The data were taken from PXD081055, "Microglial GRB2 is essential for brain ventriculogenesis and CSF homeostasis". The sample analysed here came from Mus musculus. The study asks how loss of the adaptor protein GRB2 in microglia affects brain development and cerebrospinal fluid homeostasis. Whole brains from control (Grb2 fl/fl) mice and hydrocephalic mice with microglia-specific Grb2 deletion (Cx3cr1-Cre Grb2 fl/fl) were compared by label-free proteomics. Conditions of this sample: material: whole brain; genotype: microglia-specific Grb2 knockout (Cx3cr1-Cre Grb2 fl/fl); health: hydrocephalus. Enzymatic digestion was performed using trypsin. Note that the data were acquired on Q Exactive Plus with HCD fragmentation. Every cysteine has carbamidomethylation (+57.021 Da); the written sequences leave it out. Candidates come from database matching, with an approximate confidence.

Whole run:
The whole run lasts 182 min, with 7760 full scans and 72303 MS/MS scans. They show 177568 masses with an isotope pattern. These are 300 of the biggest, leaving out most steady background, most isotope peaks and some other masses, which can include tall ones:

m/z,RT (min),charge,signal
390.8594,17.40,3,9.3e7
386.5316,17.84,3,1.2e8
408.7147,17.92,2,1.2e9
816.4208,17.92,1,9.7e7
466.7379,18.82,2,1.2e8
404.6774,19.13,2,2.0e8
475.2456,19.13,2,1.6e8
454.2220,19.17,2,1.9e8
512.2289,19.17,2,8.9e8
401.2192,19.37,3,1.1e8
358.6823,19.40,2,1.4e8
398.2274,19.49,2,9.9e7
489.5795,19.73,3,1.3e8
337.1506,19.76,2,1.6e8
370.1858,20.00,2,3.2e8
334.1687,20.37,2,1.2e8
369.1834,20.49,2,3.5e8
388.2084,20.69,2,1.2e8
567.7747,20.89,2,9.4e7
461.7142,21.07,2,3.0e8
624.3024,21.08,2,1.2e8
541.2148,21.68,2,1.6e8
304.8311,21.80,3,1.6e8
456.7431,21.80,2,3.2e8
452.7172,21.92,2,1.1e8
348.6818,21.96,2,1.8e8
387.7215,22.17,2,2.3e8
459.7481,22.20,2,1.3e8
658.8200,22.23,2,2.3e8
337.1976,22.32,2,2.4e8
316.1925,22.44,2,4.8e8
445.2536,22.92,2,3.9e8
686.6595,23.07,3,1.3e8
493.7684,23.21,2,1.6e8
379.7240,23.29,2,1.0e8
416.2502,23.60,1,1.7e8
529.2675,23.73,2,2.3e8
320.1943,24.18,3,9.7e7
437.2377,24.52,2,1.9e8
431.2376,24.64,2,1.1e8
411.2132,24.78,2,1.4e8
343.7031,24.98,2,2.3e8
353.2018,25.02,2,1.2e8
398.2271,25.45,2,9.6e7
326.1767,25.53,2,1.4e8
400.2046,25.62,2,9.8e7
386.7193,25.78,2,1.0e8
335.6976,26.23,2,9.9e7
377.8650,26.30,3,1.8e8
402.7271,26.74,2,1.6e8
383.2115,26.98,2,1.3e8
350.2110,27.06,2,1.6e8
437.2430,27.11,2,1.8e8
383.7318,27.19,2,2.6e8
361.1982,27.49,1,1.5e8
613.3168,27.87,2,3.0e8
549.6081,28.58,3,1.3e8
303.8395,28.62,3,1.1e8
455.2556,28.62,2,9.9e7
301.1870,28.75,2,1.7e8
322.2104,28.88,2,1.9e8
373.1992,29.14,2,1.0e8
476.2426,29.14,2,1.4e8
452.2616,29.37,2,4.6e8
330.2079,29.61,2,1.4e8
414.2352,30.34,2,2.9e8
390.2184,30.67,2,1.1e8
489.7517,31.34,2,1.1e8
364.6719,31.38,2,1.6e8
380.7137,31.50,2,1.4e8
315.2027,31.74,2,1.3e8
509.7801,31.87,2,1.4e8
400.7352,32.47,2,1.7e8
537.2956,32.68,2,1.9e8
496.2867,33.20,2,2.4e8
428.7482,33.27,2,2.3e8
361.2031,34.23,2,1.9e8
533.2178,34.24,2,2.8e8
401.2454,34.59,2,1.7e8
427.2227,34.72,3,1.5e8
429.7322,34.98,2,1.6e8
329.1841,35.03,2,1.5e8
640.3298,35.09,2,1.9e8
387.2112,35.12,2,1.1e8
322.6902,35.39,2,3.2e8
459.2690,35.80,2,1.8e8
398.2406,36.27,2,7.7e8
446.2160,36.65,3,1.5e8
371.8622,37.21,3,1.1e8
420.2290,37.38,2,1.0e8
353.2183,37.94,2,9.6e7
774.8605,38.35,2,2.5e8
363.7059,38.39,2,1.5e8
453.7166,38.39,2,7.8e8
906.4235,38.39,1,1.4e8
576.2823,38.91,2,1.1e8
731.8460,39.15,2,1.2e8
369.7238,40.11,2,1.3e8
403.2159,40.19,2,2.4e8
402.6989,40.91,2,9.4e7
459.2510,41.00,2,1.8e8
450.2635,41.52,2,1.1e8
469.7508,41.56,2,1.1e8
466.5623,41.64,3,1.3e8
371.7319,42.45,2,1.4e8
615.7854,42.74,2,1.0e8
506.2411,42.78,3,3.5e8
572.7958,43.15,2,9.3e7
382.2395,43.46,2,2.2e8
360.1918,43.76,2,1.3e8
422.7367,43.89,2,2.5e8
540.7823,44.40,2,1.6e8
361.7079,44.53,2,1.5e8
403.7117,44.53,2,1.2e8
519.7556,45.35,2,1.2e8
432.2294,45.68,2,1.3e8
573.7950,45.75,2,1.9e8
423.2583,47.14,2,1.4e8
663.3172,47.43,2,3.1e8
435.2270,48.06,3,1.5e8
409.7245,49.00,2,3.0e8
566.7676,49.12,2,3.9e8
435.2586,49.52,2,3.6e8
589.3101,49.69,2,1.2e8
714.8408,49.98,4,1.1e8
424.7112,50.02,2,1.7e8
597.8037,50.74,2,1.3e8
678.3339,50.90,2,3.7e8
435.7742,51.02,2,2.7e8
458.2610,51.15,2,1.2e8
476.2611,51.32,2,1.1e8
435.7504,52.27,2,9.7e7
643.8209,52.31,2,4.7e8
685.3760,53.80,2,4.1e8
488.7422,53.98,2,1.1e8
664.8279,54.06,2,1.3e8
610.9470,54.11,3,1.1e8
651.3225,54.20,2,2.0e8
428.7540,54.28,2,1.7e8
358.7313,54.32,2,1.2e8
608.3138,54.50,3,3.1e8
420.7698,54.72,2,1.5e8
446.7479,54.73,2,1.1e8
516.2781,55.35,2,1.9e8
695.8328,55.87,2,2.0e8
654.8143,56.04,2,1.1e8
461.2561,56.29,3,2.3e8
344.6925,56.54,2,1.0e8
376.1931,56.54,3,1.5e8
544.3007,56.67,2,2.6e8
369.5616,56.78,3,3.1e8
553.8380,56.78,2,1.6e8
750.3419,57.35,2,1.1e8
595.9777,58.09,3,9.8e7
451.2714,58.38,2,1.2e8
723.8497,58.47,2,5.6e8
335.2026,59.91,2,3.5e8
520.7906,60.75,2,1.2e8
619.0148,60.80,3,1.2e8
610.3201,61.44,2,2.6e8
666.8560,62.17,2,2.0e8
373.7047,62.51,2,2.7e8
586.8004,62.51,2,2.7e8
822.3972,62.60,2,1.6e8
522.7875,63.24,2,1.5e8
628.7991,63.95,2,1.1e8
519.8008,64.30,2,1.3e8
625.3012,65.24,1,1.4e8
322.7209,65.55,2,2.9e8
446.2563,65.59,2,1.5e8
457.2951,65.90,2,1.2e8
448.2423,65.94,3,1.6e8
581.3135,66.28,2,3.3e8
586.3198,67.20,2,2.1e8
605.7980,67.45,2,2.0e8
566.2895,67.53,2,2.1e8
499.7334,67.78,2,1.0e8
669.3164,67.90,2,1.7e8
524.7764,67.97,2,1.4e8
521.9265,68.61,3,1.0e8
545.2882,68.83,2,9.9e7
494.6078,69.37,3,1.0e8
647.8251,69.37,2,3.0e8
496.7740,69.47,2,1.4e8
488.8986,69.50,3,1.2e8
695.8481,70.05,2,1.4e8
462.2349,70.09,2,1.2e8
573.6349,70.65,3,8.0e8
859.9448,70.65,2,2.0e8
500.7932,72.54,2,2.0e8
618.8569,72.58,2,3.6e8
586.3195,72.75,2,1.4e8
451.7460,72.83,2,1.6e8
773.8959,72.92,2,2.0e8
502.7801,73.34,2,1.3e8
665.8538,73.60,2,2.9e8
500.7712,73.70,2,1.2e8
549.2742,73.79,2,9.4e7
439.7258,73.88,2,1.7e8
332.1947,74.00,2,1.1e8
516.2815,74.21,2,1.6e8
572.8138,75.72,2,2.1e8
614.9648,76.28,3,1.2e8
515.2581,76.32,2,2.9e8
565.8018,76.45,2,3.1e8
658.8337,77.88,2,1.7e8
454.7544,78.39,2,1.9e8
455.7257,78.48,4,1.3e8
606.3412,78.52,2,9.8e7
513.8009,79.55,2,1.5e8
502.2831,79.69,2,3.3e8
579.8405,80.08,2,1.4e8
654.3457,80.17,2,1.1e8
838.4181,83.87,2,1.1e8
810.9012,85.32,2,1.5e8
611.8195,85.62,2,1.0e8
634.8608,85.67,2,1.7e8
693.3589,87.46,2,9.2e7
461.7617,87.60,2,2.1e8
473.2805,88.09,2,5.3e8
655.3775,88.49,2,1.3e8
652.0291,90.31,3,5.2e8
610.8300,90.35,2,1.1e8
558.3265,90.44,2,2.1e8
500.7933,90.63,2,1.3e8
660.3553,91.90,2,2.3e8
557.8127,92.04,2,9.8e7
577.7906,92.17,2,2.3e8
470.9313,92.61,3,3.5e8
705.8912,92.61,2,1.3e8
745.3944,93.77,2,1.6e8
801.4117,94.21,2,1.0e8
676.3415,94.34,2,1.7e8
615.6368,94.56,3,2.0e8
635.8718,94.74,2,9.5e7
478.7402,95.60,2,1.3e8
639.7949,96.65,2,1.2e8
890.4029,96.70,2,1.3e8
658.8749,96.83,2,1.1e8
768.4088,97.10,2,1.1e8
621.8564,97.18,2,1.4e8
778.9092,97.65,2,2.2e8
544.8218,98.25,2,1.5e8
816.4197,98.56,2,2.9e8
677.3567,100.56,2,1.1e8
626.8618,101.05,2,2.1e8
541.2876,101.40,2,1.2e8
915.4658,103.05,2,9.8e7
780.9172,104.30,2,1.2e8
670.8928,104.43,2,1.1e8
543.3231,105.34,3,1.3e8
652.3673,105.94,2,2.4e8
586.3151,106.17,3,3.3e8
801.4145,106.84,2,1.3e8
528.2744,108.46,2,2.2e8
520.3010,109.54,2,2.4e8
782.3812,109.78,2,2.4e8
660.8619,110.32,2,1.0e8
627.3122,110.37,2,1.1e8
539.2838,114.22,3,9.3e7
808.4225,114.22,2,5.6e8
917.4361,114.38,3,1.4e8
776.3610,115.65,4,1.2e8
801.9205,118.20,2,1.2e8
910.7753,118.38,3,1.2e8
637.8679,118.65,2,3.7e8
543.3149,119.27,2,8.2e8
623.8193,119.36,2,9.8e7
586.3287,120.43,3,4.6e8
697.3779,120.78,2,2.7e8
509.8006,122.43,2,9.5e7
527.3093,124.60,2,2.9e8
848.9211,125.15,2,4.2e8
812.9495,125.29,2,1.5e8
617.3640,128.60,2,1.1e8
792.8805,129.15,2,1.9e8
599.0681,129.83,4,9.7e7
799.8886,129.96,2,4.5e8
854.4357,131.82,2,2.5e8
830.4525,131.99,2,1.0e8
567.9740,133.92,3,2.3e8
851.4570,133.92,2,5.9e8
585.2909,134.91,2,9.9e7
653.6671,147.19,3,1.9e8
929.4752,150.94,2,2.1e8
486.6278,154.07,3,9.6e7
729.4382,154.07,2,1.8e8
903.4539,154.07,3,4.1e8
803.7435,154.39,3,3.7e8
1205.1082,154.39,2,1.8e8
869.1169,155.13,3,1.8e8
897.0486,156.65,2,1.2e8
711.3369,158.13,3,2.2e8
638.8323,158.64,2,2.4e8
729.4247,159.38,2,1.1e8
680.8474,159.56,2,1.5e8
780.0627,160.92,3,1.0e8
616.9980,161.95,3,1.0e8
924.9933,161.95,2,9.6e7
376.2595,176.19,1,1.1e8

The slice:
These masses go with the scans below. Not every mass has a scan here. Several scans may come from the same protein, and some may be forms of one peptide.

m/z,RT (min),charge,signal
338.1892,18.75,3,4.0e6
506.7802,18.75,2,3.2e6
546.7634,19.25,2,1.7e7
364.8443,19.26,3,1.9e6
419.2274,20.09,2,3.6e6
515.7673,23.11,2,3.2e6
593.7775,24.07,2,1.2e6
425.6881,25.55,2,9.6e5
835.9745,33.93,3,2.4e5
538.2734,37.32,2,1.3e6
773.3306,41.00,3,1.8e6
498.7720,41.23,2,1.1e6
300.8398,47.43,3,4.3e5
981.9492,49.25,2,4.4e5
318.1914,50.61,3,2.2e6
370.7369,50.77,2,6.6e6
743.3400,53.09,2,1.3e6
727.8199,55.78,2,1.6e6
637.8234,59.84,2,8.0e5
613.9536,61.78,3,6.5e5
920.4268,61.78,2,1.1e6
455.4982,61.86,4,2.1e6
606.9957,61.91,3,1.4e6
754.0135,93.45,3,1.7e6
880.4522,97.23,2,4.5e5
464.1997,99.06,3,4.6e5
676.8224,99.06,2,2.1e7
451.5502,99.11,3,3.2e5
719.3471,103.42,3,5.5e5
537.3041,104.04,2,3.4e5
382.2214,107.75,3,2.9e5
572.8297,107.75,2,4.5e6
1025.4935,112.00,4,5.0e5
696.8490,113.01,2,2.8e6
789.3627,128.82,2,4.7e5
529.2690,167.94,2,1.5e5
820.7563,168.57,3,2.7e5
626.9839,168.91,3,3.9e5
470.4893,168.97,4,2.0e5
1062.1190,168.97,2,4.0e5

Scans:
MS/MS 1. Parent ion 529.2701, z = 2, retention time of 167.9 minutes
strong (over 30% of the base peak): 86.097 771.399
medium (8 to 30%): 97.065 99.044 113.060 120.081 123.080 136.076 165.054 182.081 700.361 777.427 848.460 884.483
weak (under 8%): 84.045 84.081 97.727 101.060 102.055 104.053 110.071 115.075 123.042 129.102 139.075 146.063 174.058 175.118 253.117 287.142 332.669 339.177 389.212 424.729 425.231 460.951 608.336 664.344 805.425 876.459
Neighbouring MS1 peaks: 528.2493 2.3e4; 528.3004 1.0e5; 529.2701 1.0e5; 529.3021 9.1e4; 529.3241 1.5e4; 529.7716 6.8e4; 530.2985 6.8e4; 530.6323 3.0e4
Matched peaks: none
Peptide: unknown

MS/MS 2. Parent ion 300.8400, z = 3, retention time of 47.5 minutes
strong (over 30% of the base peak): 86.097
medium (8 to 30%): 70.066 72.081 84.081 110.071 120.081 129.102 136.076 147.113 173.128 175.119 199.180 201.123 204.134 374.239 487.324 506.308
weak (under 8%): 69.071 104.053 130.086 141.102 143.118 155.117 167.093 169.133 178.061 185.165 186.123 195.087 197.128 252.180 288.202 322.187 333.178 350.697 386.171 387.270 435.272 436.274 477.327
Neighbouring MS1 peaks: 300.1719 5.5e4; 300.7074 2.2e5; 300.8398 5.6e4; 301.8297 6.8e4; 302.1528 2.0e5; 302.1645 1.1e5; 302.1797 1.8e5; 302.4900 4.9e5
Matched peaks: 175.119 [y1+] | 288.202 [y2+] | 435.272 [y3+] | 506.308 [y4+] | 322.187 [y5++] | 350.697 [y6++] | 201.123 [b2+] | 173.128 [a2+] | 167.093 [internal GH-CO] | 195.087 [internal GH] | 86.097 [immonium L/I] | 110.071 [immonium H] | 120.081 [immonium F]
Peptide: SLGHAFIR
How sure: 99%
Source protein: Palmitoyl-protein thioesterase ABHD10, mitochondrial (Abhd10, Q6PE15)

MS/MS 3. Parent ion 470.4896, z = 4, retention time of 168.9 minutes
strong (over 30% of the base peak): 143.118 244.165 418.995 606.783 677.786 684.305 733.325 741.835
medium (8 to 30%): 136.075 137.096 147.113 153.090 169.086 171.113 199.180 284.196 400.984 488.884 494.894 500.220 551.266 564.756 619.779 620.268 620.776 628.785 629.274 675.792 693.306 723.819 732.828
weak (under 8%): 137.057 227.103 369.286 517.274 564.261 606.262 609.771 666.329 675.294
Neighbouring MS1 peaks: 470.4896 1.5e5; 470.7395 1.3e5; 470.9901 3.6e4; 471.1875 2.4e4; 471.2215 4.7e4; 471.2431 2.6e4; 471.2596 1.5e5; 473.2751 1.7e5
Matched peaks: 147.113 [y1+] | 244.165 [y2+] | 628.785 [y9++] | 693.306 [y10++] | 741.835 [y11++] | 171.113 [b2+] | 284.196 [b3+] | 619.779 [y9-H2O++] | 620.268 [y9-NH3++] | 684.305 [y10-H2O++] | 732.828 [y11-H2O++] | 733.325 [y11-NH3++] | 143.118 [a2+] | 227.103 [internal PE] | 136.075 [immonium Y] | 620.776 [y9-NH3++ 13C]
Peptide: LGLIPEEFFQFLYPK and a calcium ion in place of two protons (+37.947 Da), position not fixed by the fragments
How sure: 90%
Source protein: ATP synthase peripheral stalk subunit b, mitochondrial (Atp5pb, Q9CQQ7)

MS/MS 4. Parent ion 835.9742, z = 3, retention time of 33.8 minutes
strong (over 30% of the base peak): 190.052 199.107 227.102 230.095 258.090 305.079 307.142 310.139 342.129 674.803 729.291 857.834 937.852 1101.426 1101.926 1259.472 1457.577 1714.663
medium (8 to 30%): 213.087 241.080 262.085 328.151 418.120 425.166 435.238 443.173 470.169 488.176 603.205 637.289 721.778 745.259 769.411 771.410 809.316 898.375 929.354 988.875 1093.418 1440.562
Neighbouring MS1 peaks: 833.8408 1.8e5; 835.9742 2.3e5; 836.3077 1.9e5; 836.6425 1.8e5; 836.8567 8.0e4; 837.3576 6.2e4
Matched peaks: 307.142 [y2+] | 435.238 [y3+] | 637.289 [y5+] | 898.375 [y7+] | 1259.472 [y11+] | 1457.577 [y13+] | 729.291 [y13++] | 809.316 [y14++] | 1714.663 [y15+] | 857.834 [y15++] | 937.852 [y16++] | 1101.426 [y19++] | 190.052 [b1+] | 305.079 [b2+] | 1440.562 [y13-NH3+] | 241.080 [b2-CH4SO+] | 199.107 [internal PT] | 213.087 [internal DP] | 227.102 [internal PE] | 230.095 [internal CP-CO] | 258.090 [internal CP] | 262.085 [internal TC] | 310.139 [internal PET-H2O] | 328.151 [internal PET] | 342.129 [internal DPE] | 418.120 [internal CPC] | 443.173 [internal DPET] | 488.176 [internal PETC] | 745.259 [internal PETCPC] | 1101.926 [y19++ 13C]
Peptide: (+42.01)-M(+15.99)DPETCPCPTGGSCTCSDKCK
How sure: 99%
Source protein: Metallothionein-3 (Mt3, P28184)

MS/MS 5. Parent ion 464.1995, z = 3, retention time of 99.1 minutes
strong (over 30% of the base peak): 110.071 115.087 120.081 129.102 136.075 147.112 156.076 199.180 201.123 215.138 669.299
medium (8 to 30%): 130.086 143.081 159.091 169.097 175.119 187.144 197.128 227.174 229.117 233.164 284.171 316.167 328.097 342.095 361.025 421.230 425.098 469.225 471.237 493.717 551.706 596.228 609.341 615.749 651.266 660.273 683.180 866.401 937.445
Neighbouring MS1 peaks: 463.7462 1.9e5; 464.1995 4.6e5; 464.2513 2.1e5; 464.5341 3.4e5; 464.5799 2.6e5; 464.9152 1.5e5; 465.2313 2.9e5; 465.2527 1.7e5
Matched peaks: 147.112 [y1+] | 609.341 [y5+] | 660.273 [y11++] | 143.081 [b2+] | 683.180 [b6+] | 129.102 [y1-H2O+] | 130.086 [y1-NH3+] | 493.717 [y8-H2O++] | 615.749 [y10-H2O++] | 651.266 [y11-H2O++] | 115.087 [a2+] | 316.167 [internal PAF] | 120.081 [immonium F]
Peptide: AAEDEEVPAFFK plus a calcium ion in place of two protons (+37.947 Da), site not determined
How sure: 40%
Other contenders: another sequence or form (60%)
Source protein: Dihydropyrimidinase-related protein 2 (Dpysl2, A0AAQ4VMY7), if the peptide is right

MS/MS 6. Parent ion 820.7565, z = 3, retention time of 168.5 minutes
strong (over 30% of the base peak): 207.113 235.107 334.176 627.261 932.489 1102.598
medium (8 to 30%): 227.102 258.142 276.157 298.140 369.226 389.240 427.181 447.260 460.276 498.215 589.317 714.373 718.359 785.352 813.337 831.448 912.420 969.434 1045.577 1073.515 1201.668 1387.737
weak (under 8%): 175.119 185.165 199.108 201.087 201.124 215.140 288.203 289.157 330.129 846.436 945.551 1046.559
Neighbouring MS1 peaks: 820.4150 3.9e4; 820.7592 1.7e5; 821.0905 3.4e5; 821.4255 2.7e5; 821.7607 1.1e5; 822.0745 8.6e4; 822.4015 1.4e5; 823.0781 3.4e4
Matched peaks: 276.157 [y2+] | 389.240 [y3+] | 460.276 [y4+] | 589.317 [y5+] | 718.359 [y6+] | 831.448 [y7+] | 932.489 [y8+] | 1045.577 [y9+] | 1102.598 [y10+] | 1201.668 [y11+] | 1387.737 [y12+] | 235.107 [b2+] | 334.176 [b3+] | 447.260 [b4+] | 1073.515 [b10+] | 258.142 [y2-H2O+] | 207.113 [a2+] | 199.108 [internal PE-CO] | 201.087 [internal EA] | 215.140 [internal LT] | 227.102 [internal PE] | 298.140 [internal PEA] | 330.129 [internal EAE] | 427.181 [internal PEAE] | 498.215 [internal PEAEA] | 627.261 [internal PEAEAE]
Peptide: SFVIPEAEAEWVGLTLEEALEK
How sure: 99%
Source protein: Large ribosomal subunit protein bL28m (Mrpl28, Q9D1B9)

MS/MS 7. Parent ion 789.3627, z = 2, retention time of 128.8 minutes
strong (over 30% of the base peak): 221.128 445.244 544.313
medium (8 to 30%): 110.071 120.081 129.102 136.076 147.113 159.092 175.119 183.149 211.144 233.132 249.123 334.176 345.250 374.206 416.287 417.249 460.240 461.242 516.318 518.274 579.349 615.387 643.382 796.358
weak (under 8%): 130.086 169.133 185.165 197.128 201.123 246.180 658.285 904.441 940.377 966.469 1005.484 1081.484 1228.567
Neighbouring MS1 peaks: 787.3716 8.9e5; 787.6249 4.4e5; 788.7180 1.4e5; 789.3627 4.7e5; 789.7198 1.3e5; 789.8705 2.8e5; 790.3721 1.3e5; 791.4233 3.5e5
Matched peaks: 147.113 [y1+] | 518.274 [y4+] | 796.358 [y6+] | 966.469 [y8+] | 1081.484 [y9+] | 1228.567 [y10+] | 249.123 [b2+] | 129.102 [y1-H2O+] | 130.086 [y1-NH3+] | 201.123 [y2-NH3+] | 221.128 [a2+] | 334.176 [internal AVY] | 120.081 [immonium F] | 136.076 [immonium Y] | 159.092 [immonium W]
Peptide: TFTFDAVYDWNAK
How sure: 90%
Source protein: Kinesin-like protein KIF3B (Kif3b, Q61771)

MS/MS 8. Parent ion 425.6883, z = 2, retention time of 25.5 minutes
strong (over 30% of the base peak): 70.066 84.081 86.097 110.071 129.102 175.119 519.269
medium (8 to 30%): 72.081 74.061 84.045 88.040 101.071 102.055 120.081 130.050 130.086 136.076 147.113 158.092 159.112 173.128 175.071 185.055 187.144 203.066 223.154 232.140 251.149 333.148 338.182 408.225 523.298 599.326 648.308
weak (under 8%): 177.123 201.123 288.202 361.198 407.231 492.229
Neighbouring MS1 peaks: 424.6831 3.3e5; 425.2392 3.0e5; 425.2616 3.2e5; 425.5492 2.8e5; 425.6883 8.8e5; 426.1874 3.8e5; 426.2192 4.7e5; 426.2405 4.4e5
Matched peaks: 175.119 [y1+] | 361.198 [y2+] | 519.269 [y4+] | 648.308 [y5+] | 203.066 [b2+] | 158.092 [y1-NH3+] | 185.055 [b2-H2O+] | 88.040 [a1+] | 175.071 [a2+] | 74.061 [immonium T] | 84.045 [immonium E-H2O] | 102.055 [immonium E]
Peptide: DSEGTWR
How sure: 95%
Source protein: Eukaryotic translation initiation factor 3 subunit A (Eif3a, P23116)

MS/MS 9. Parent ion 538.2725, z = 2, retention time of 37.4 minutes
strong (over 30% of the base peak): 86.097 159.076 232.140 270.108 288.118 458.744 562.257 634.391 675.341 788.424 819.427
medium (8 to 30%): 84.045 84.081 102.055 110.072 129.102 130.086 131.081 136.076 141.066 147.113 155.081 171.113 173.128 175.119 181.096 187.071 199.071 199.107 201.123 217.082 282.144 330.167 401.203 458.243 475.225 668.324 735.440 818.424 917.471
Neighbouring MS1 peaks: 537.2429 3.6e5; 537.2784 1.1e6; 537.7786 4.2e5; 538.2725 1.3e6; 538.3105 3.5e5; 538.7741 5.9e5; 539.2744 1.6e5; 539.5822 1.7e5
Matched peaks: 175.119 [y1+] | 232.140 [y2+] | 475.225 [y4+] | 562.257 [y5+] | 675.341 [y6+] | 788.424 [y7+] | 917.471 [y8+] | 159.076 [b2+] | 288.118 [b3+] | 401.203 [b4+] | 141.066 [b2-H2O+] | 270.108 [b3-H2O+] | 131.081 [a2+] | 173.128 [internal LS-CO] | 199.071 [internal SE-H2O] | 201.123 [internal LS] | 217.082 [internal SE] | 330.167 [internal SEL] | 84.045 [immonium E-H2O] | 86.097 [immonium L/I] | 102.055 [immonium E]
Peptide: ASELLSQDGR
How sure: 99%
Source protein: Serine/threonine-protein phosphatase 2A 56 kDa regulatory subunit gamma isoform (Ppp2r5c, Q60996)

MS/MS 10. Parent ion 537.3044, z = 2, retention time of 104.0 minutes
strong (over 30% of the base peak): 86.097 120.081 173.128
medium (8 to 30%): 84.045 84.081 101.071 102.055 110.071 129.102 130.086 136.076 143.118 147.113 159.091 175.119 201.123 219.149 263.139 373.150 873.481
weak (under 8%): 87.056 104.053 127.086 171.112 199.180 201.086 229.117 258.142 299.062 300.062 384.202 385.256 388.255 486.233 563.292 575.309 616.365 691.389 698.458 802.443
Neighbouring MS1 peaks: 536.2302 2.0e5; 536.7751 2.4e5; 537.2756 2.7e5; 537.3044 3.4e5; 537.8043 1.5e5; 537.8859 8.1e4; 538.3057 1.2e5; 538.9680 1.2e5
Matched peaks: 147.113 [y1+] | 388.255 [y3+] | 616.365 [y5+] | 802.443 [y6+] | 873.481 [y7+] | 201.123 [b2+] | 129.102 [y1-H2O+] | 130.086 [y1-NH3+] | 258.142 [y2-NH3+] | 173.128 [a2+] | 143.118 [internal VA-CO] | 171.112 [internal VA] | 229.117 [internal DL] | 373.150 [internal AWD] | 486.233 [internal AWDL] | 84.045 [immonium Q-NH3] | 84.081 [immonium K-NH3] | 86.097 [immonium L/I] | 101.071 [immonium Q] | 159.091 [immonium W]
Peptide: TVAWDLLQK
How sure: 99%
Source protein: ubiquitinyl hydrolase 1 (Usp31, E9Q6Y8)

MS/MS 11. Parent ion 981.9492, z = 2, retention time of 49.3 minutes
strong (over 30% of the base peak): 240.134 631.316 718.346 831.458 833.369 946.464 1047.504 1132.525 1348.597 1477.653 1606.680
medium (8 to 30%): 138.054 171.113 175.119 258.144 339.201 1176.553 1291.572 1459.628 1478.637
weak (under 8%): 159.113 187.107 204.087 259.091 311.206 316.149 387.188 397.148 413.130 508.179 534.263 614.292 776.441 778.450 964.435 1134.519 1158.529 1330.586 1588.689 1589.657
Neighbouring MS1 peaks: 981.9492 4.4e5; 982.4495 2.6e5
Matched peaks: 175.119 [y1+] | 534.263 [y5+] | 631.316 [y6+] | 718.346 [y7+] | 833.369 [y8+] | 946.464 [y9+] | 1047.504 [y10+] | 1176.553 [y11+] | 1291.572 [y12+] | 1348.597 [y13+] | 1477.653 [y14+] | 1606.680 [y15+] | 171.113 [b2+] | 258.144 [b3+] | 614.292 [y6-NH3+] | 1158.529 [y11-H2O+] | 1330.586 [y13-H2O+] | 1459.628 [y14-H2O+] | 1589.657 [y15-NH3+] | 240.134 [b3-H2O+] | 339.201 [b4-H2O+] | 159.113 [internal SV-CO] | 187.107 [internal SV] | 259.091 [internal EE] | 316.149 [internal SVE] | 387.188 [internal ASVE]
Peptide: VASVEEGDETLDSPGSQSR
How sure: 99%
Source protein: 1-phosphatidylinositol 4,5-bisphosphate phosphodiesterase eta-2 (Plch2, A2AP18)

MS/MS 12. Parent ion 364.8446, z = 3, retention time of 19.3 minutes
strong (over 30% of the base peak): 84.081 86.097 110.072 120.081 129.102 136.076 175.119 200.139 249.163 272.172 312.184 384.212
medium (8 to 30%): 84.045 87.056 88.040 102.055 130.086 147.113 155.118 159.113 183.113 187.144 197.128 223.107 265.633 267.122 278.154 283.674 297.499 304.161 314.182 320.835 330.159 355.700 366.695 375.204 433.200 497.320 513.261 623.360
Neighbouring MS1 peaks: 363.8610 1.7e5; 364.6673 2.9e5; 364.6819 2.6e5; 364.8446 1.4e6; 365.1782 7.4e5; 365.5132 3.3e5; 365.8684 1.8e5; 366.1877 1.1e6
Matched peaks: 175.119 [y1+] | 272.172 [y2+] | 497.320 [y4+] | 249.163 [y4++] | 433.200 [y8++] | 283.674 [y5-H3PO4++] | 623.360 [y6-H3PO4+] | 312.184 [y6-H3PO4++] | 355.700 [y7-H3PO4++] | 384.212 [y8-H3PO4++] | 87.056 [a1+] | 200.139 [a2+] | 84.081 [immonium K-NH3] | 86.097 [immonium L/I]
Peptide: NLGSGS(+79.97)PKPR
How sure: 99%
Source protein: Dihydropyrimidinase-related protein 2 (Dpysl2, A0AAQ4VMY7)

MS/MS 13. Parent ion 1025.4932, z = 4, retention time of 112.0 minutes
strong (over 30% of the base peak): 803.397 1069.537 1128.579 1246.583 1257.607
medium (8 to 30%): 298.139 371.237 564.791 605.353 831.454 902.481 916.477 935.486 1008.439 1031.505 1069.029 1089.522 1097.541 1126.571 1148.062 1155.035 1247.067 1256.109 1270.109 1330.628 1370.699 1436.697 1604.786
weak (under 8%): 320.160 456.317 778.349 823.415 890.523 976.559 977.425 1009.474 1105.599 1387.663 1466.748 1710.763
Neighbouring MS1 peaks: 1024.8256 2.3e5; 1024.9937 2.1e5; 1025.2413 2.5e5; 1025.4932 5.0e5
Matched peaks: 803.397 [y7+] | 916.477 [y8+] | 1031.505 [y9+] | 1387.663 [y13+] | 1246.583 [y23++] | 1330.628 [y25++] | 1436.697 [b15+] | 1604.786 [b17+] | 298.139 [internal EPA]
Peptide: ASSPATAPVHLTSSEPAPSPEIEEGHEAVEGDLPGMLEEK isolated at M+3
How sure: 60%
Other contenders: another sequence or form (40%)
Source protein: Sorting nexin-19 (Snx19, Q6P4T1), if the peptide is right

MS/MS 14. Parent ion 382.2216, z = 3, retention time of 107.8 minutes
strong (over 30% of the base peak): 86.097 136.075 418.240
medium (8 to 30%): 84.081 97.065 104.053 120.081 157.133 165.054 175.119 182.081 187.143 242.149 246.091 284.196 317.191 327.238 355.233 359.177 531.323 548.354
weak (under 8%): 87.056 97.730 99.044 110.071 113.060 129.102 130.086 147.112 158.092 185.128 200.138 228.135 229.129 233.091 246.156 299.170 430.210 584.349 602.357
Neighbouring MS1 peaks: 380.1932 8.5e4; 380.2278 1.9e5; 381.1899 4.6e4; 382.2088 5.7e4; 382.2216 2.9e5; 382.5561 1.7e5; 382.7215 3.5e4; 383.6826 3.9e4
Matched peaks: 175.119 [y1+] | 246.156 [y2+] | 317.191 [y3+] | 418.240 [y4+] | 531.323 [y5+] | 602.357 [y6+] | 246.091 [b2+] | 359.177 [b3+] | 430.210 [b4+] | 158.092 [y1-NH3+] | 229.129 [y2-NH3+] | 584.349 [y6-H2O+] | 157.133 [internal LA-CO] | 185.128 [internal LA] | 200.138 [internal NL-CO] | 228.135 [internal NL] | 299.170 [internal NLA] | 86.097 [immonium L/I] | 87.056 [immonium N] | 104.053 [immonium M]
Peptide: MNLAIALTAAR
How sure: 99%
Source protein: Glycerol-3-phosphate dehydrogenase, mitochondrial (Gpd2, Q64521)

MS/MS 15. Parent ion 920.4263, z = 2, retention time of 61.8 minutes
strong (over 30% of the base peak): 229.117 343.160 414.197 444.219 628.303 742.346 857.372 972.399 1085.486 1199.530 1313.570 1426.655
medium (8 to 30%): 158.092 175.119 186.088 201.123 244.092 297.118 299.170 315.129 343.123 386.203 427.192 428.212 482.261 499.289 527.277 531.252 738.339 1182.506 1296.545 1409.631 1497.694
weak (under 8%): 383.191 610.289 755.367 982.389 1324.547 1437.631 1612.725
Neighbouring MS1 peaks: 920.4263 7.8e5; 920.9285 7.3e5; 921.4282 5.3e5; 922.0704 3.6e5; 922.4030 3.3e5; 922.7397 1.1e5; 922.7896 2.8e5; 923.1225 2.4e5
Matched peaks: 175.119 [y1+] | 444.219 [y4+] | 531.252 [y5+] | 628.303 [y6+] | 742.346 [y7+] | 857.372 [y8+] | 972.399 [y9+] | 1085.486 [y10+] | 1199.530 [y11+] | 1313.570 [y12+] | 1426.655 [y13+] | 1497.694 [y14+] | 229.117 [b2+] | 343.160 [b3+] | 414.197 [b4+] | 527.277 [b5+] | 755.367 [b7+] | 158.092 [y1-NH3+] | 427.192 [y4-NH3+] | 610.289 [y6-H2O+] | 1182.506 [y11-NH3+] | 1296.545 [y12-NH3+] | 1409.631 [y13-NH3+] | 738.339 [b7-NH3+] | 201.123 [a2+] | 386.203 [a4+] | 499.289 [a5+] | 186.088 [internal NA] | 244.092 [internal EN] | 297.118 [internal ENA-H2O] | 299.170 [internal NAL] | 315.129 [internal ENA] | 428.212 [internal ENAL]
Peptide: VENALNNLDDNPSPGDR
How sure: 99%
Source protein: Protein Shroom2 (Shroom2, A2ALU4)

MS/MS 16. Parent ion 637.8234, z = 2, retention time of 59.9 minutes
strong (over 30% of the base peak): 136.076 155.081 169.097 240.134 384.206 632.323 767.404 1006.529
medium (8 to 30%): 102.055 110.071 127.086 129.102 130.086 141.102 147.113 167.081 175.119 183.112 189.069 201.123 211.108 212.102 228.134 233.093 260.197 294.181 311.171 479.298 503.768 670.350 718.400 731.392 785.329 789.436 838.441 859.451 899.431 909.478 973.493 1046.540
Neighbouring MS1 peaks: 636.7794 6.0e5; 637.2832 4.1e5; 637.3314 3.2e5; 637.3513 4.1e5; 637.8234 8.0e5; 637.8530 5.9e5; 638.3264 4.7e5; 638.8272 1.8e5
Matched peaks: 147.113 [y1+] | 632.323 [y6+] | 731.392 [y7+] | 859.451 [y9+] | 973.493 [y10+] | 189.069 [b2+] | 129.102 [y1-H2O+] | 130.086 [y1-NH3+] | 102.055 [immonium E]
Peptide: GMLNGAVPSEATK
How sure: 90%
Source protein: Isoform GlyT-1A of Sodium- and chloride-dependent glycine transporter 1 (Slc6a9, P28571-1) (or a close relative)
Likely also present: GPLPAAPPTAPER (2+, m/z 637.35): 155.081 [b2+] | 175.119 [y1+] | 670.350 [y6+] | 767.404 [y7+] | 838.441 [y8+] | 909.478 [y9+] | 1006.529 [y10+]

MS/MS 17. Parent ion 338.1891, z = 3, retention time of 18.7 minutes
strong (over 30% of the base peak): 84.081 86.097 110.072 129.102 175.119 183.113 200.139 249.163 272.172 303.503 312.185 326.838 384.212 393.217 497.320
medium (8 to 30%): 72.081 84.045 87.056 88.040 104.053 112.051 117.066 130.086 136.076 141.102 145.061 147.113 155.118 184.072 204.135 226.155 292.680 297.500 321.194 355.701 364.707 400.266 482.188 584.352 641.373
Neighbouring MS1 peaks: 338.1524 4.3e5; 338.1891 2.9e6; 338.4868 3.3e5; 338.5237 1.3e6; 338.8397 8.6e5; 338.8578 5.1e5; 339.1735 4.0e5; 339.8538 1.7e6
Compared with scan 12, the neutral mass is about 79.97 Da lighter. Shared peaks include scan 12's y1+, y2+, y4+ and y4++. Moved by the same mass, divided by the ion's charge: that scan's y8++ to 393.217.
Matched peaks: 175.119 [y1+] | 272.172 [y2+] | 400.266 [y3+] | 497.320 [y4+] | 249.163 [y4++] | 584.352 [y5+] | 292.680 [y5++] | 641.373 [y6+] | 321.194 [y6++] | 364.707 [y7++] | 393.217 [y8++] | 312.185 [y6-H2O++] | 355.701 [y7-H2O++] | 384.212 [y8-H2O++] | 87.056 [a1+] | 200.139 [a2+] | 117.066 [internal GS-CO] | 145.061 [internal GS] | 226.155 [internal PK] | 84.081 [immonium K-NH3] | 86.097 [immonium L/I]
Peptide: NLGSGSPKPR
How sure: 99%
Source protein: Dihydropyrimidinase-related protein 2 (Dpysl2, A0AAQ4VMY7)

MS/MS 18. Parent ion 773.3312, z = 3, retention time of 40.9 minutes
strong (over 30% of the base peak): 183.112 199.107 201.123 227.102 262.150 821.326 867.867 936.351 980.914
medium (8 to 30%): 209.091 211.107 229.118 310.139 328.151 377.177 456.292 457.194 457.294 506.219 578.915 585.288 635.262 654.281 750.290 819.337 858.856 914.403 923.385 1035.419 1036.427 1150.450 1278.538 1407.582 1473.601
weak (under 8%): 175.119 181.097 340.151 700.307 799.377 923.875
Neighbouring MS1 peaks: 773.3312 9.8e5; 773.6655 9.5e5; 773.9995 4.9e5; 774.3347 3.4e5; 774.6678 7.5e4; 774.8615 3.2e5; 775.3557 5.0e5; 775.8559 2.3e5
Matched peaks: 175.119 [y1+] | 262.150 [y2+] | 377.177 [y3+] | 506.219 [y4+] | 635.262 [y5+] | 750.290 [y6+] | 821.326 [y7+] | 936.351 [y8+] | 1035.419 [y9+] | 1150.450 [y10+] | 1278.538 [y11+] | 1407.582 [y12+] | 819.337 [y14++] | 867.867 [y15++] | 980.914 [y17++] | 654.281 [y17+++] | 229.118 [b2+] | 858.856 [y15-H2O++] | 923.385 [y16-H2O++] | 923.875 [y16-NH3++] | 1036.427 [y18-H2O++] | 211.107 [b2-H2O+] | 340.151 [b3-H2O+] | 201.123 [a2+] | 181.097 [internal PT-H2O] | 199.107 [internal PT] | 209.091 [internal EP-H2O] | 227.102 [internal EP] | 310.139 [internal EPT-H2O] | 328.151 [internal EPT] | 457.194 [internal EPTE] | 585.288 [internal PTEEK]
Peptide: EVEPEPTEEKDVDADEEDSR
How sure: 99%
Source protein: Eukaryotic translation initiation factor 2 subunit 2 (Eif2s2, Q99L45)

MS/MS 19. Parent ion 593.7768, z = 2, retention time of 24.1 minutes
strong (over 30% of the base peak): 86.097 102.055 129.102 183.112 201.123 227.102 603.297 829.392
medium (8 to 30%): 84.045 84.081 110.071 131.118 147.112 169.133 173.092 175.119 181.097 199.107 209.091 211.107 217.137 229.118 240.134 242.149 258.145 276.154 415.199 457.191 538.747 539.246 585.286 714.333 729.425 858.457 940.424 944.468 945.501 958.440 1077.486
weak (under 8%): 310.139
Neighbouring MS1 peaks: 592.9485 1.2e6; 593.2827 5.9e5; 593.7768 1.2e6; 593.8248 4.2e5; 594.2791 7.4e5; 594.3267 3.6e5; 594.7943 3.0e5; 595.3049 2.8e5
Against scan 18, the neutral mass is about 1131.43 Da lighter. Recurring here: scan 18's b2+. Shifted by that mass, divided by the ion's charge: scan 18's y12+ to 276.154 (y2+ here), y17++ to 415.199 (y7++ here).
Matched peaks: 147.112 [y1+] | 276.154 [y2+] | 603.297 [y5+] | 829.392 [y7+] | 415.199 [y7++] | 958.440 [y8+] | 229.118 [b2+] | 129.102 [y1-H2O+] | 258.145 [y2-H2O+] | 585.286 [y5-H2O+] | 714.333 [y6-H2O+] | 940.424 [y8-H2O+] | 211.107 [b2-H2O+] | 102.055 [a1+] | 201.123 [a2+] | 181.097 [internal PT-H2O] | 199.107 [internal PT] | 209.091 [internal EP-H2O] | 227.102 [internal EP] | 457.191 [internal EPTE] | 84.045 [immonium E-H2O] | 84.081 [immonium K-NH3]
Peptide: EVEPEPTEEK
How sure: 99%
Source protein: Eukaryotic translation initiation factor 2 subunit 2 (Eif2s2, Q99L45)

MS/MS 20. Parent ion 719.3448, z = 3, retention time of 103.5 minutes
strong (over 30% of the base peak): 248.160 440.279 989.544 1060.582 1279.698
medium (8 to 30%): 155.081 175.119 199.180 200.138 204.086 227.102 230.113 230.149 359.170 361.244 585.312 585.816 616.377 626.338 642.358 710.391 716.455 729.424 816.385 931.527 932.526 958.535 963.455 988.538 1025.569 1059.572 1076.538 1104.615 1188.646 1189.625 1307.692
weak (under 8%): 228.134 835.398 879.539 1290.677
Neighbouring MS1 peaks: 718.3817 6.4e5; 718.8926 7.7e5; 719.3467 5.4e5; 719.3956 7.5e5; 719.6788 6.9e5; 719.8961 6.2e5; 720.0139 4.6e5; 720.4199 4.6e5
Matched peaks: none
Peptide: no reliable match
Seems to contain ions of: KGPEFQEFLLTK (2+, m/z 718.89): 248.160 [y2+] | 361.244 [y3+] | 816.385 [b7+] | 963.455 [b8+] | 1025.569 [y8+] | 1076.538 [b9+] | 1189.625 [b10+] | 1290.677 [b11+]

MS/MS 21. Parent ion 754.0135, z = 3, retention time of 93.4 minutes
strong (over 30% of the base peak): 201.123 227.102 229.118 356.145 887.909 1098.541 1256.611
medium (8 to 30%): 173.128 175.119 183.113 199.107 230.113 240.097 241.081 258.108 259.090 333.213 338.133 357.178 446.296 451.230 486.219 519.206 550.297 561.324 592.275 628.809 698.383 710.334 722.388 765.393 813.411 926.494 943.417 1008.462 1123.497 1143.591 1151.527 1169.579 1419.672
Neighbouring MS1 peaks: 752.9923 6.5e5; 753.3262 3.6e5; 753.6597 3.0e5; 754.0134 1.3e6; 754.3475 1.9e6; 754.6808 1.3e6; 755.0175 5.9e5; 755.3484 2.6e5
Matched peaks: 333.213 [y3+] | 446.296 [y4+] | 561.324 [y5+] | 698.383 [y6+] | 813.411 [y7+] | 926.494 [y8+] | 1098.541 [y10+] | 1169.579 [y11+] | 1256.611 [y12+] | 628.809 [y12++] | 1419.672 [y13+] | 710.334 [y13++] | 887.909 [y16++] | 229.118 [b2+] | 357.178 [b3+] | 486.219 [b4+] | 943.417 [y17-H2O++] | 201.123 [a2+] | 199.107 [internal EP-CO] | 227.102 [internal EP] | 230.113 [internal QE-CO] | 240.097 [internal QE-H2O] | 241.081 [internal EE-H2O] | 258.108 [internal QE] | 259.090 [internal EE] | 338.133 [internal EPE-H2O] | 356.145 [internal EPE] | 519.206 [internal PEEY]
Peptide: DLQEPEEYSAGDLDHDLSVK
How sure: 99%
Source protein: Protein Shroom2 (Shroom2, A2ALU4)

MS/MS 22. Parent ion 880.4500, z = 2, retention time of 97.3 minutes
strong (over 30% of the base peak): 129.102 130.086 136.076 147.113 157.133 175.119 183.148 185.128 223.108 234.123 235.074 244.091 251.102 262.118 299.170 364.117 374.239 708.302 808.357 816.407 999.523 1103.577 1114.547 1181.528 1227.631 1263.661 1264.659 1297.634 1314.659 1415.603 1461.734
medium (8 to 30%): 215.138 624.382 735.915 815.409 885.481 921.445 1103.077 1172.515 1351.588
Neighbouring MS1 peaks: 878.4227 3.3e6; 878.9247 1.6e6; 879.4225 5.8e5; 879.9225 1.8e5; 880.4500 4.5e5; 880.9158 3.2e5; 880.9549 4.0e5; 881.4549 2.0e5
Matched peaks: 147.113 [y1+] | 374.239 [y3+] | 624.382 [y5+] | 885.481 [y8+] | 999.523 [y9+] | 1114.547 [y10+] | 1227.631 [y11+] | 1314.659 [y12+] | 1461.734 [y13+] | 185.128 [b2+] | 299.170 [b3+] | 129.102 [y1-H2O+] | 130.086 [y1-NH3+] | 1297.634 [y12-NH3+] | 157.133 [a2+] | 234.123 [internal NF-CO] | 262.118 [internal NF]
Peptide: ALNFSLDNSSSHLNLK
How sure: 99%
Source protein: FSD1-like protein (Fsd1l, Q8BYN5)

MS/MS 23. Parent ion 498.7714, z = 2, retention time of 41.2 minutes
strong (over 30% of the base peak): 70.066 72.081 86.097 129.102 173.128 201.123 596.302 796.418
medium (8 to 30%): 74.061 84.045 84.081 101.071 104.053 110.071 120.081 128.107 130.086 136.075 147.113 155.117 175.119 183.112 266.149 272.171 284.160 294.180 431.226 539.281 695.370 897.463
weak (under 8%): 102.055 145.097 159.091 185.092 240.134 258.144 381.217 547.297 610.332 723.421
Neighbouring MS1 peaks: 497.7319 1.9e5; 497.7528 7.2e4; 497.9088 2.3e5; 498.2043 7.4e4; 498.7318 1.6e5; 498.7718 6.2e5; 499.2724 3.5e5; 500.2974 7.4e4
Matched peaks: 147.113 [y1+] | 294.180 [y2+] | 539.281 [y5+] | 596.302 [y6+] | 695.370 [y7+] | 796.418 [y8+] | 897.463 [y9+] | 201.123 [b2+] | 129.102 [y1-H2O+] | 130.086 [y1-NH3+] | 183.112 [b2-H2O+] | 284.160 [b3-H2O+] | 173.128 [a2+] | 240.134 [internal TVG-H2O] | 258.144 [internal TVG] | 72.081 [immonium V] | 74.061 [immonium T] | 84.081 [immonium K-NH3] | 120.081 [immonium F]
Peptide: VTTVGGTSFK
How sure: 99%
Source protein: Tripeptidyl-peptidase 1 (Tpp1, O89023)

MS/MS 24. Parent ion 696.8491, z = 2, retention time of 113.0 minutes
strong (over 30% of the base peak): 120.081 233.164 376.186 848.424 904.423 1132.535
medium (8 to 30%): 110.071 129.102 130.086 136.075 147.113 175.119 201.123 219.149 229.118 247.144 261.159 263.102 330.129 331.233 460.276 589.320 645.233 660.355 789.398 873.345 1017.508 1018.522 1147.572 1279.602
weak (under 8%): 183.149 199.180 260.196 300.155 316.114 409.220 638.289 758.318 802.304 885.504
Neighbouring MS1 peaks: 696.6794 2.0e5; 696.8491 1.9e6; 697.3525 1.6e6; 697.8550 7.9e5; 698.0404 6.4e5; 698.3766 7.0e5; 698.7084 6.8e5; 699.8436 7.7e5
Matched peaks: 147.113 [y1+] | 260.196 [y2+] | 331.233 [y3+] | 460.276 [y4+] | 589.320 [y5+] | 660.355 [y6+] | 789.398 [y7+] | 904.423 [y8+] | 1017.508 [y9+] | 1132.535 [y10+] | 1279.602 [y11+] | 261.159 [b2+] | 376.186 [b3+] | 129.102 [y1-H2O+] | 130.086 [y1-NH3+] | 233.164 [a2+] | 201.123 [internal DI-CO] | 229.118 [internal DI] | 263.102 [internal FD] | 316.114 [internal DEA] | 330.129 [internal EAE] | 120.081 [immonium F]
Peptide: IFDIDEAEEAIK
How sure: 99%
Source protein: Eukaryotic translation initiation factor 2 subunit 2 (Eif2s2, Q99L45)

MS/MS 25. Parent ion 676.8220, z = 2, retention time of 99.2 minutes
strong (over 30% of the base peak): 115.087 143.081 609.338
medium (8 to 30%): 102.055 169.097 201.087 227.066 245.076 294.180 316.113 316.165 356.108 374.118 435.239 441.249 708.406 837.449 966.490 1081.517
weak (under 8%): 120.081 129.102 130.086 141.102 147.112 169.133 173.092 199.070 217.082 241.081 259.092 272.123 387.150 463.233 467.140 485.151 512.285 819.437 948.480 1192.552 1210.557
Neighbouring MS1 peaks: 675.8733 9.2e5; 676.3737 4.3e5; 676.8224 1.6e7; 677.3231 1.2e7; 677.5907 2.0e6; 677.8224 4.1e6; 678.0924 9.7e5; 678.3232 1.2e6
Matched peaks: 147.112 [y1+] | 294.180 [y2+] | 441.249 [y3+] | 512.285 [y4+] | 609.338 [y5+] | 708.406 [y6+] | 837.449 [y7+] | 966.490 [y8+] | 1081.517 [y9+] | 1210.557 [y10+] | 143.081 [b2+] | 272.123 [b3+] | 387.150 [b4+] | 129.102 [y1-H2O+] | 130.086 [y1-NH3+] | 819.437 [y7-H2O+] | 948.480 [y8-H2O+] | 1192.552 [y10-H2O+] | 115.087 [a2+] | 141.102 [internal PA-CO] | 169.097 [internal PA] | 173.092 [internal AE-CO] | 201.087 [internal AE] | 217.082 [internal ED-CO] | 227.066 [internal ED-H2O] | 241.081 [internal EE-H2O] | 245.076 [internal ED] | 259.092 [internal EE] | 316.113 [internal AED] | 316.165 [internal PAF] | 356.108 [internal EDE-H2O] | 374.118 [internal EDE] | 463.233 [internal PAFF] | 102.055 [immonium E] | 120.081 [immonium F]
Peptide: AAEDEEVPAFFK
How sure: 99%
Source protein: Dihydropyrimidinase-related protein 2 (Dpysl2, A0AAQ4VMY7)

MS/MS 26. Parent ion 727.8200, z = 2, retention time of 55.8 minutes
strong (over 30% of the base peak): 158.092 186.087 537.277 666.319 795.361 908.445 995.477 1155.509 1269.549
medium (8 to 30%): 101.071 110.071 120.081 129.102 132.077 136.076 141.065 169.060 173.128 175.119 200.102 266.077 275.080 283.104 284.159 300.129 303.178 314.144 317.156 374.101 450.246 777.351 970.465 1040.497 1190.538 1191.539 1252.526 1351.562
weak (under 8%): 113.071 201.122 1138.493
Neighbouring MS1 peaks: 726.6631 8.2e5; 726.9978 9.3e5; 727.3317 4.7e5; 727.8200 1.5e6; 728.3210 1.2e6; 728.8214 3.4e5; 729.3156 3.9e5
Matched peaks: 175.119 [y1+] | 303.178 [y2+] | 450.246 [y3+] | 537.277 [y4+] | 666.319 [y5+] | 795.361 [y6+] | 908.445 [y7+] | 995.477 [y8+] | 1155.509 [y9+] | 1269.549 [y10+] | 186.087 [b2+] | 300.129 [b3+] | 777.351 [y6-H2O+] | 1252.526 [y10-NH3+] | 169.060 [b2-NH3+] | 283.104 [b3-NH3+] | 158.092 [a2+] | 173.128 [internal SI-CO] | 201.122 [internal SI] | 275.080 [internal NC] | 101.071 [immonium Q] | 120.081 [immonium F]
Peptide: NANCSIEESFQR
How sure: 99%
Source protein: Hydroxymethylglutaryl-CoA lyase, mitochondrial (Hmgcl, P38060)

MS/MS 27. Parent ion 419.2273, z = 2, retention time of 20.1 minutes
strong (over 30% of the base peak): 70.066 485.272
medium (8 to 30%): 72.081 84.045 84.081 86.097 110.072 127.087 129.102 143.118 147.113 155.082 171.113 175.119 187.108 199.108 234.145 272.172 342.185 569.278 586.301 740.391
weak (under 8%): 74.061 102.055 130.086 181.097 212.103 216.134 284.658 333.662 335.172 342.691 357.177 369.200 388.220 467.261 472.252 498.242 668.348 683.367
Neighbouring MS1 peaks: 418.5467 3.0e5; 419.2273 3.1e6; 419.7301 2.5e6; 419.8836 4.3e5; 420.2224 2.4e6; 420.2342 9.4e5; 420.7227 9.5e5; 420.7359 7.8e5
Matched peaks: 147.113 [y1+] | 234.145 [y2+] | 388.220 [y4+] | 485.272 [y5+] | 683.367 [y7+] | 740.391 [y8+] | 155.082 [b2+] | 129.102 [y1-H2O+] | 130.086 [y1-NH3+] | 216.134 [y2-H2O+] | 467.261 [y5-H2O+] | 284.658 [y6-H2O++] | 335.172 [b4-H2O+] | 586.301 [b7-H2O+] | 127.087 [a2+] | 171.113 [internal PT-CO] | 181.097 [internal PT-H2O] | 199.108 [internal PT] | 70.066 [immonium P] | 74.061 [immonium T] | 84.081 [immonium K-NH3]
Peptide: PGPTPPGSK
How sure: 99%
Source protein: Epsin-1 (Epn1, Q80VP1)

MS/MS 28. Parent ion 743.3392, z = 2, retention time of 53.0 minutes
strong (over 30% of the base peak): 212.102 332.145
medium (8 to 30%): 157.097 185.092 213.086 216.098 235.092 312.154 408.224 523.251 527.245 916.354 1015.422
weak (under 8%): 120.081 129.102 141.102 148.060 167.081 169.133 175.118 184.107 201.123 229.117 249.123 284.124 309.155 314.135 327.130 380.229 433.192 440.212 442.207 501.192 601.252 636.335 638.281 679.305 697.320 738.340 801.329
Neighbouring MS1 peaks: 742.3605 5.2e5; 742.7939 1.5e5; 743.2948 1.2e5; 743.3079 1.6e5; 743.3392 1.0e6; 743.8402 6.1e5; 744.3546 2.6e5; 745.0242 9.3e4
Matched peaks: 148.060 [y1+] | 235.092 [y2+] | 332.145 [y3+] | 433.192 [y4+] | 229.117 [b2+] | 440.212 [b4+] | 636.335 [b6+] | 314.135 [y3-H2O+] | 201.123 [a2+] | 309.155 [internal PNP] | 312.154 [internal PVD] | 327.130 [internal DPN] | 408.224 [internal PNPV] | 523.251 [internal PNPVD] | 527.245 [internal PVDSQ]
Peptide: IDPNPVDSQSTPSE
How sure: 99%
Source protein: TIP41-like protein (Tiprl, Q8BH58)

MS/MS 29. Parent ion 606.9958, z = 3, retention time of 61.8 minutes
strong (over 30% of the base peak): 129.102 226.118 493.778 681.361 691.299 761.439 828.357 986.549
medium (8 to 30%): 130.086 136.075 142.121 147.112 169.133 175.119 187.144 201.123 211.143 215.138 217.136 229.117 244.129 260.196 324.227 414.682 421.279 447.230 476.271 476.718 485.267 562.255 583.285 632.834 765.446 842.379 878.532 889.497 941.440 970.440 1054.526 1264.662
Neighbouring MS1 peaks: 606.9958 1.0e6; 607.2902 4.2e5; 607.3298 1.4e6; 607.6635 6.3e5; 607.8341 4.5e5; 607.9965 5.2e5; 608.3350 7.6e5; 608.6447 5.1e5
Matched peaks: 175.119 [y1+] | 447.230 [y4+] | 562.255 [y5+] | 691.299 [y6+] | 828.357 [y7+] | 414.682 [y7++] | 941.440 [y8+] | 1054.526 [y9+] | 1264.662 [y11+] | 632.834 [y11++] | 681.361 [y12++] | 215.138 [b2+] | 765.446 [b7+] | 878.532 [b8+] | 187.144 [a2+] | 211.143 [internal PL] | 244.129 [internal DK] | 324.227 [internal PLL] | 421.279 [internal PPLL]
Peptide: LTDKPPLLIHEDNSAR
How sure: 99%
Source protein: Protein Shroom2 (Shroom2, A2ALU4)
Likely also present: VEPQATISEIK (2+, m/z 607.83): 147.112 [y1+] | 229.117 [b2+] | 260.196 [y2+] | 476.271 [y4+] | 761.439 [y7+] | 889.497 [y8+] | 986.549 [y9+]

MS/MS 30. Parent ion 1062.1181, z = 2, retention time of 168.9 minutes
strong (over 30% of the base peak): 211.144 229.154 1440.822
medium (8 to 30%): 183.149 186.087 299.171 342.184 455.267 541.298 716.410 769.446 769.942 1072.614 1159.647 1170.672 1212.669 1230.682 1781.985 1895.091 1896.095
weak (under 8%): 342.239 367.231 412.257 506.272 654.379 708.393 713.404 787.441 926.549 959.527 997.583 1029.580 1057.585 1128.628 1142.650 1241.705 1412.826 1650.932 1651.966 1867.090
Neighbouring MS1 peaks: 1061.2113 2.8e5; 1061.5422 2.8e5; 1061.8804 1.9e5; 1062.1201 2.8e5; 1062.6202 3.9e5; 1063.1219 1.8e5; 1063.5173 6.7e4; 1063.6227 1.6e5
Matched peaks: 229.154 [y2+] | 342.239 [y3+] | 186.087 [b2+] | 299.171 [b3+] | 412.257 [b4+] | 541.298 [b5+] | 654.379 [b6+] | 959.527 [b9+] | 1072.614 [b10+] | 1159.647 [b11+] | 1230.682 [b12+] | 1440.822 [b14+] | 769.446 [b15++] | 1781.985 [b17+] | 1895.091 [b18+] | 211.144 [y2-H2O+] | 455.267 [y4-H2O+] | 708.393 [b7-NH3+] | 1212.669 [b12-H2O+] | 1412.826 [a14+] | 1867.090 [a18+] | 342.184 [internal PIM] | 506.272 [internal PHLSA] | 769.942 [b15++ 13C] | 1896.095 [b18+ 13C]
Peptide: ANLLEIAPHLSAPLPIMLPL
How sure: 99%
Source protein: Glycerol-3-phosphate dehydrogenase, mitochondrial (Gpd2, Q64521)

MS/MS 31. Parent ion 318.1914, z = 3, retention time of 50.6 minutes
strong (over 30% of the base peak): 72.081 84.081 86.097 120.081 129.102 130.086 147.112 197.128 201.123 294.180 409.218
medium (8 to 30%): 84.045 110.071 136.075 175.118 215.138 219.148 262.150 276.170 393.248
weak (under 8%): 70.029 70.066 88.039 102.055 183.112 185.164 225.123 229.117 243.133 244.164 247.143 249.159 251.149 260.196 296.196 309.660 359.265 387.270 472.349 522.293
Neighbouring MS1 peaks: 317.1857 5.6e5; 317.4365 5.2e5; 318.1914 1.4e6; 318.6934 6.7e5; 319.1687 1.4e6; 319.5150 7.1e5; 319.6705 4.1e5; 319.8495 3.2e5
Matched peaks: 147.112 [y1+] | 129.102 [y1-H2O+] | 130.086 [y1-NH3+] | 409.218 [internal LHTG] | 84.081 [immonium K-NH3] | 86.097 [immonium L/I] | 110.071 [immonium H]
Peptide: NGLILHTGK
How sure: 55%
Other contenders: another sequence or form (45%)
Source protein: Neurexin-3 (Nrxn3, Q6P9K9), if the peptide is right

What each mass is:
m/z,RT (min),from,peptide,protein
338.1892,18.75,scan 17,NLGSGSPKPR,Dpysl2
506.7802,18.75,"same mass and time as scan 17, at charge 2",NLGSGSPKPR,Dpysl2
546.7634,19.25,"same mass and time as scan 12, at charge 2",NLGSGS(+79.97)PKPR,Dpysl2
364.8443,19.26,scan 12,NLGSGS(+79.97)PKPR,Dpysl2
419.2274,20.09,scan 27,PGPTPPGSK,Epn1
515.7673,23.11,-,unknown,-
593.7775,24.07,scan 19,EVEPEPTEEK,Eif2s2
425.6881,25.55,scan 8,DSEGTWR,Eif3a
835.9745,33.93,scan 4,(+42.01)-M(+15.99)DPETCPCPTGGSCTCSDKCK,Mt3
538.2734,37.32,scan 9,ASELLSQDGR,Ppp2r5c
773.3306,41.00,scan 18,EVEPEPTEEKDVDADEEDSR,Eif2s2
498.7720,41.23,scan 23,VTTVGGTSFK,Tpp1
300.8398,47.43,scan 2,SLGHAFIR,Abhd10
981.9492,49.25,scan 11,VASVEEGDETLDSPGSQSR,Plch2
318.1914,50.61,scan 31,NGLILHTGK (uncertain),"Nrxn3, if the peptide is right"
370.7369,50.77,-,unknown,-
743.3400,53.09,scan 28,IDPNPVDSQSTPSE,Tiprl
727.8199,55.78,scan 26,NANCSIEESFQR,Hmgcl
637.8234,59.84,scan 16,GMLNGAVPSEATK,Slc6a9 (or a close relative)
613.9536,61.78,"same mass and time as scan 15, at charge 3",VENALNNLDDNPSPGDR,Shroom2
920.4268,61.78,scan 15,VENALNNLDDNPSPGDR,Shroom2
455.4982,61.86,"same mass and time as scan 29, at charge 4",LTDKPPLLIHEDNSAR,Shroom2
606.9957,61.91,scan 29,LTDKPPLLIHEDNSAR,Shroom2
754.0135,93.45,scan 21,DLQEPEEYSAGDLDHDLSVK,Shroom2
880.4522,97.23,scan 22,ALNFSLDNSSSHLNLK,Fsd1l
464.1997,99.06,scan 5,AAEDEEVPAFFK + a calcium ion in place of two protons (+37.947 Da) (site open) (only a guess),"Dpysl2, if the peptide is right"
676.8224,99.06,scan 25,AAEDEEVPAFFK,Dpysl2
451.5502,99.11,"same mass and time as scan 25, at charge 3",AAEDEEVPAFFK,Dpysl2
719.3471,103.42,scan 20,unknown,-
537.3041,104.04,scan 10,TVAWDLLQK,Usp31
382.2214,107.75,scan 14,MNLAIALTAAR,Gpd2
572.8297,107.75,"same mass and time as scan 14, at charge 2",MNLAIALTAAR,Gpd2
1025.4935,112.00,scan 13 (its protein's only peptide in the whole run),ASSPATAPVHLTSSEPAPSPEIEEGHEAVEGDLPGMLEEK isolated at M+3 (uncertain),"Snx19, if the peptide is right (rests on one peptide)"
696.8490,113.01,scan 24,IFDIDEAEEAIK,Eif2s2
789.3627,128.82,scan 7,TFTFDAVYDWNAK,Kif3b
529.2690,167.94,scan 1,unknown,-
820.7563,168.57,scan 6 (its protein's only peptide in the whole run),SFVIPEAEAEWVGLTLEEALEK,Mrpl28 (rests on one peptide)
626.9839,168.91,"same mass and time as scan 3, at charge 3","LGLIPEEFFQFLYPK and a calcium ion in place of two protons (+37.947 Da), position not fixed by the fragments",Atp5pb
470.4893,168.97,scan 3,"LGLIPEEFFQFLYPK, carrying a calcium ion in place of two protons (+37.947 Da) at an undetermined site",Atp5pb
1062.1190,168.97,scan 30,ANLLEIAPHLSAPLPIMLPL,Gpd2

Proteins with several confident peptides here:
- Scans 12, 17 and 25: 2 peptides of Dihydropyrimidinase-related protein 2 (Dpysl2, A0AAQ4VMY7). These scans cover residues 10-31 of its 673 residues. Scan 5 may belong here too.
- Scans 14 and 30: 2 peptides of Glycerol-3-phosphate dehydrogenase, mitochondrial (Gpd2, Q64521). These scans cover residues 145-164 and 228-238 of its 727 residues.
- Scans 15, 21 and 29: 3 peptides of Protein Shroom2 (Shroom2, A2ALU4). These scans cover residues 1051-1066, 1282-1301 and 1377-1393 of its 1481 residues.
- Scans 18, 19 and 24: 3 peptides of Eukaryotic translation initiation factor 2 subunit 2 (Eif2s2, Q99L45). These scans cover residues 43-62 and 88-99 of its 331 residues.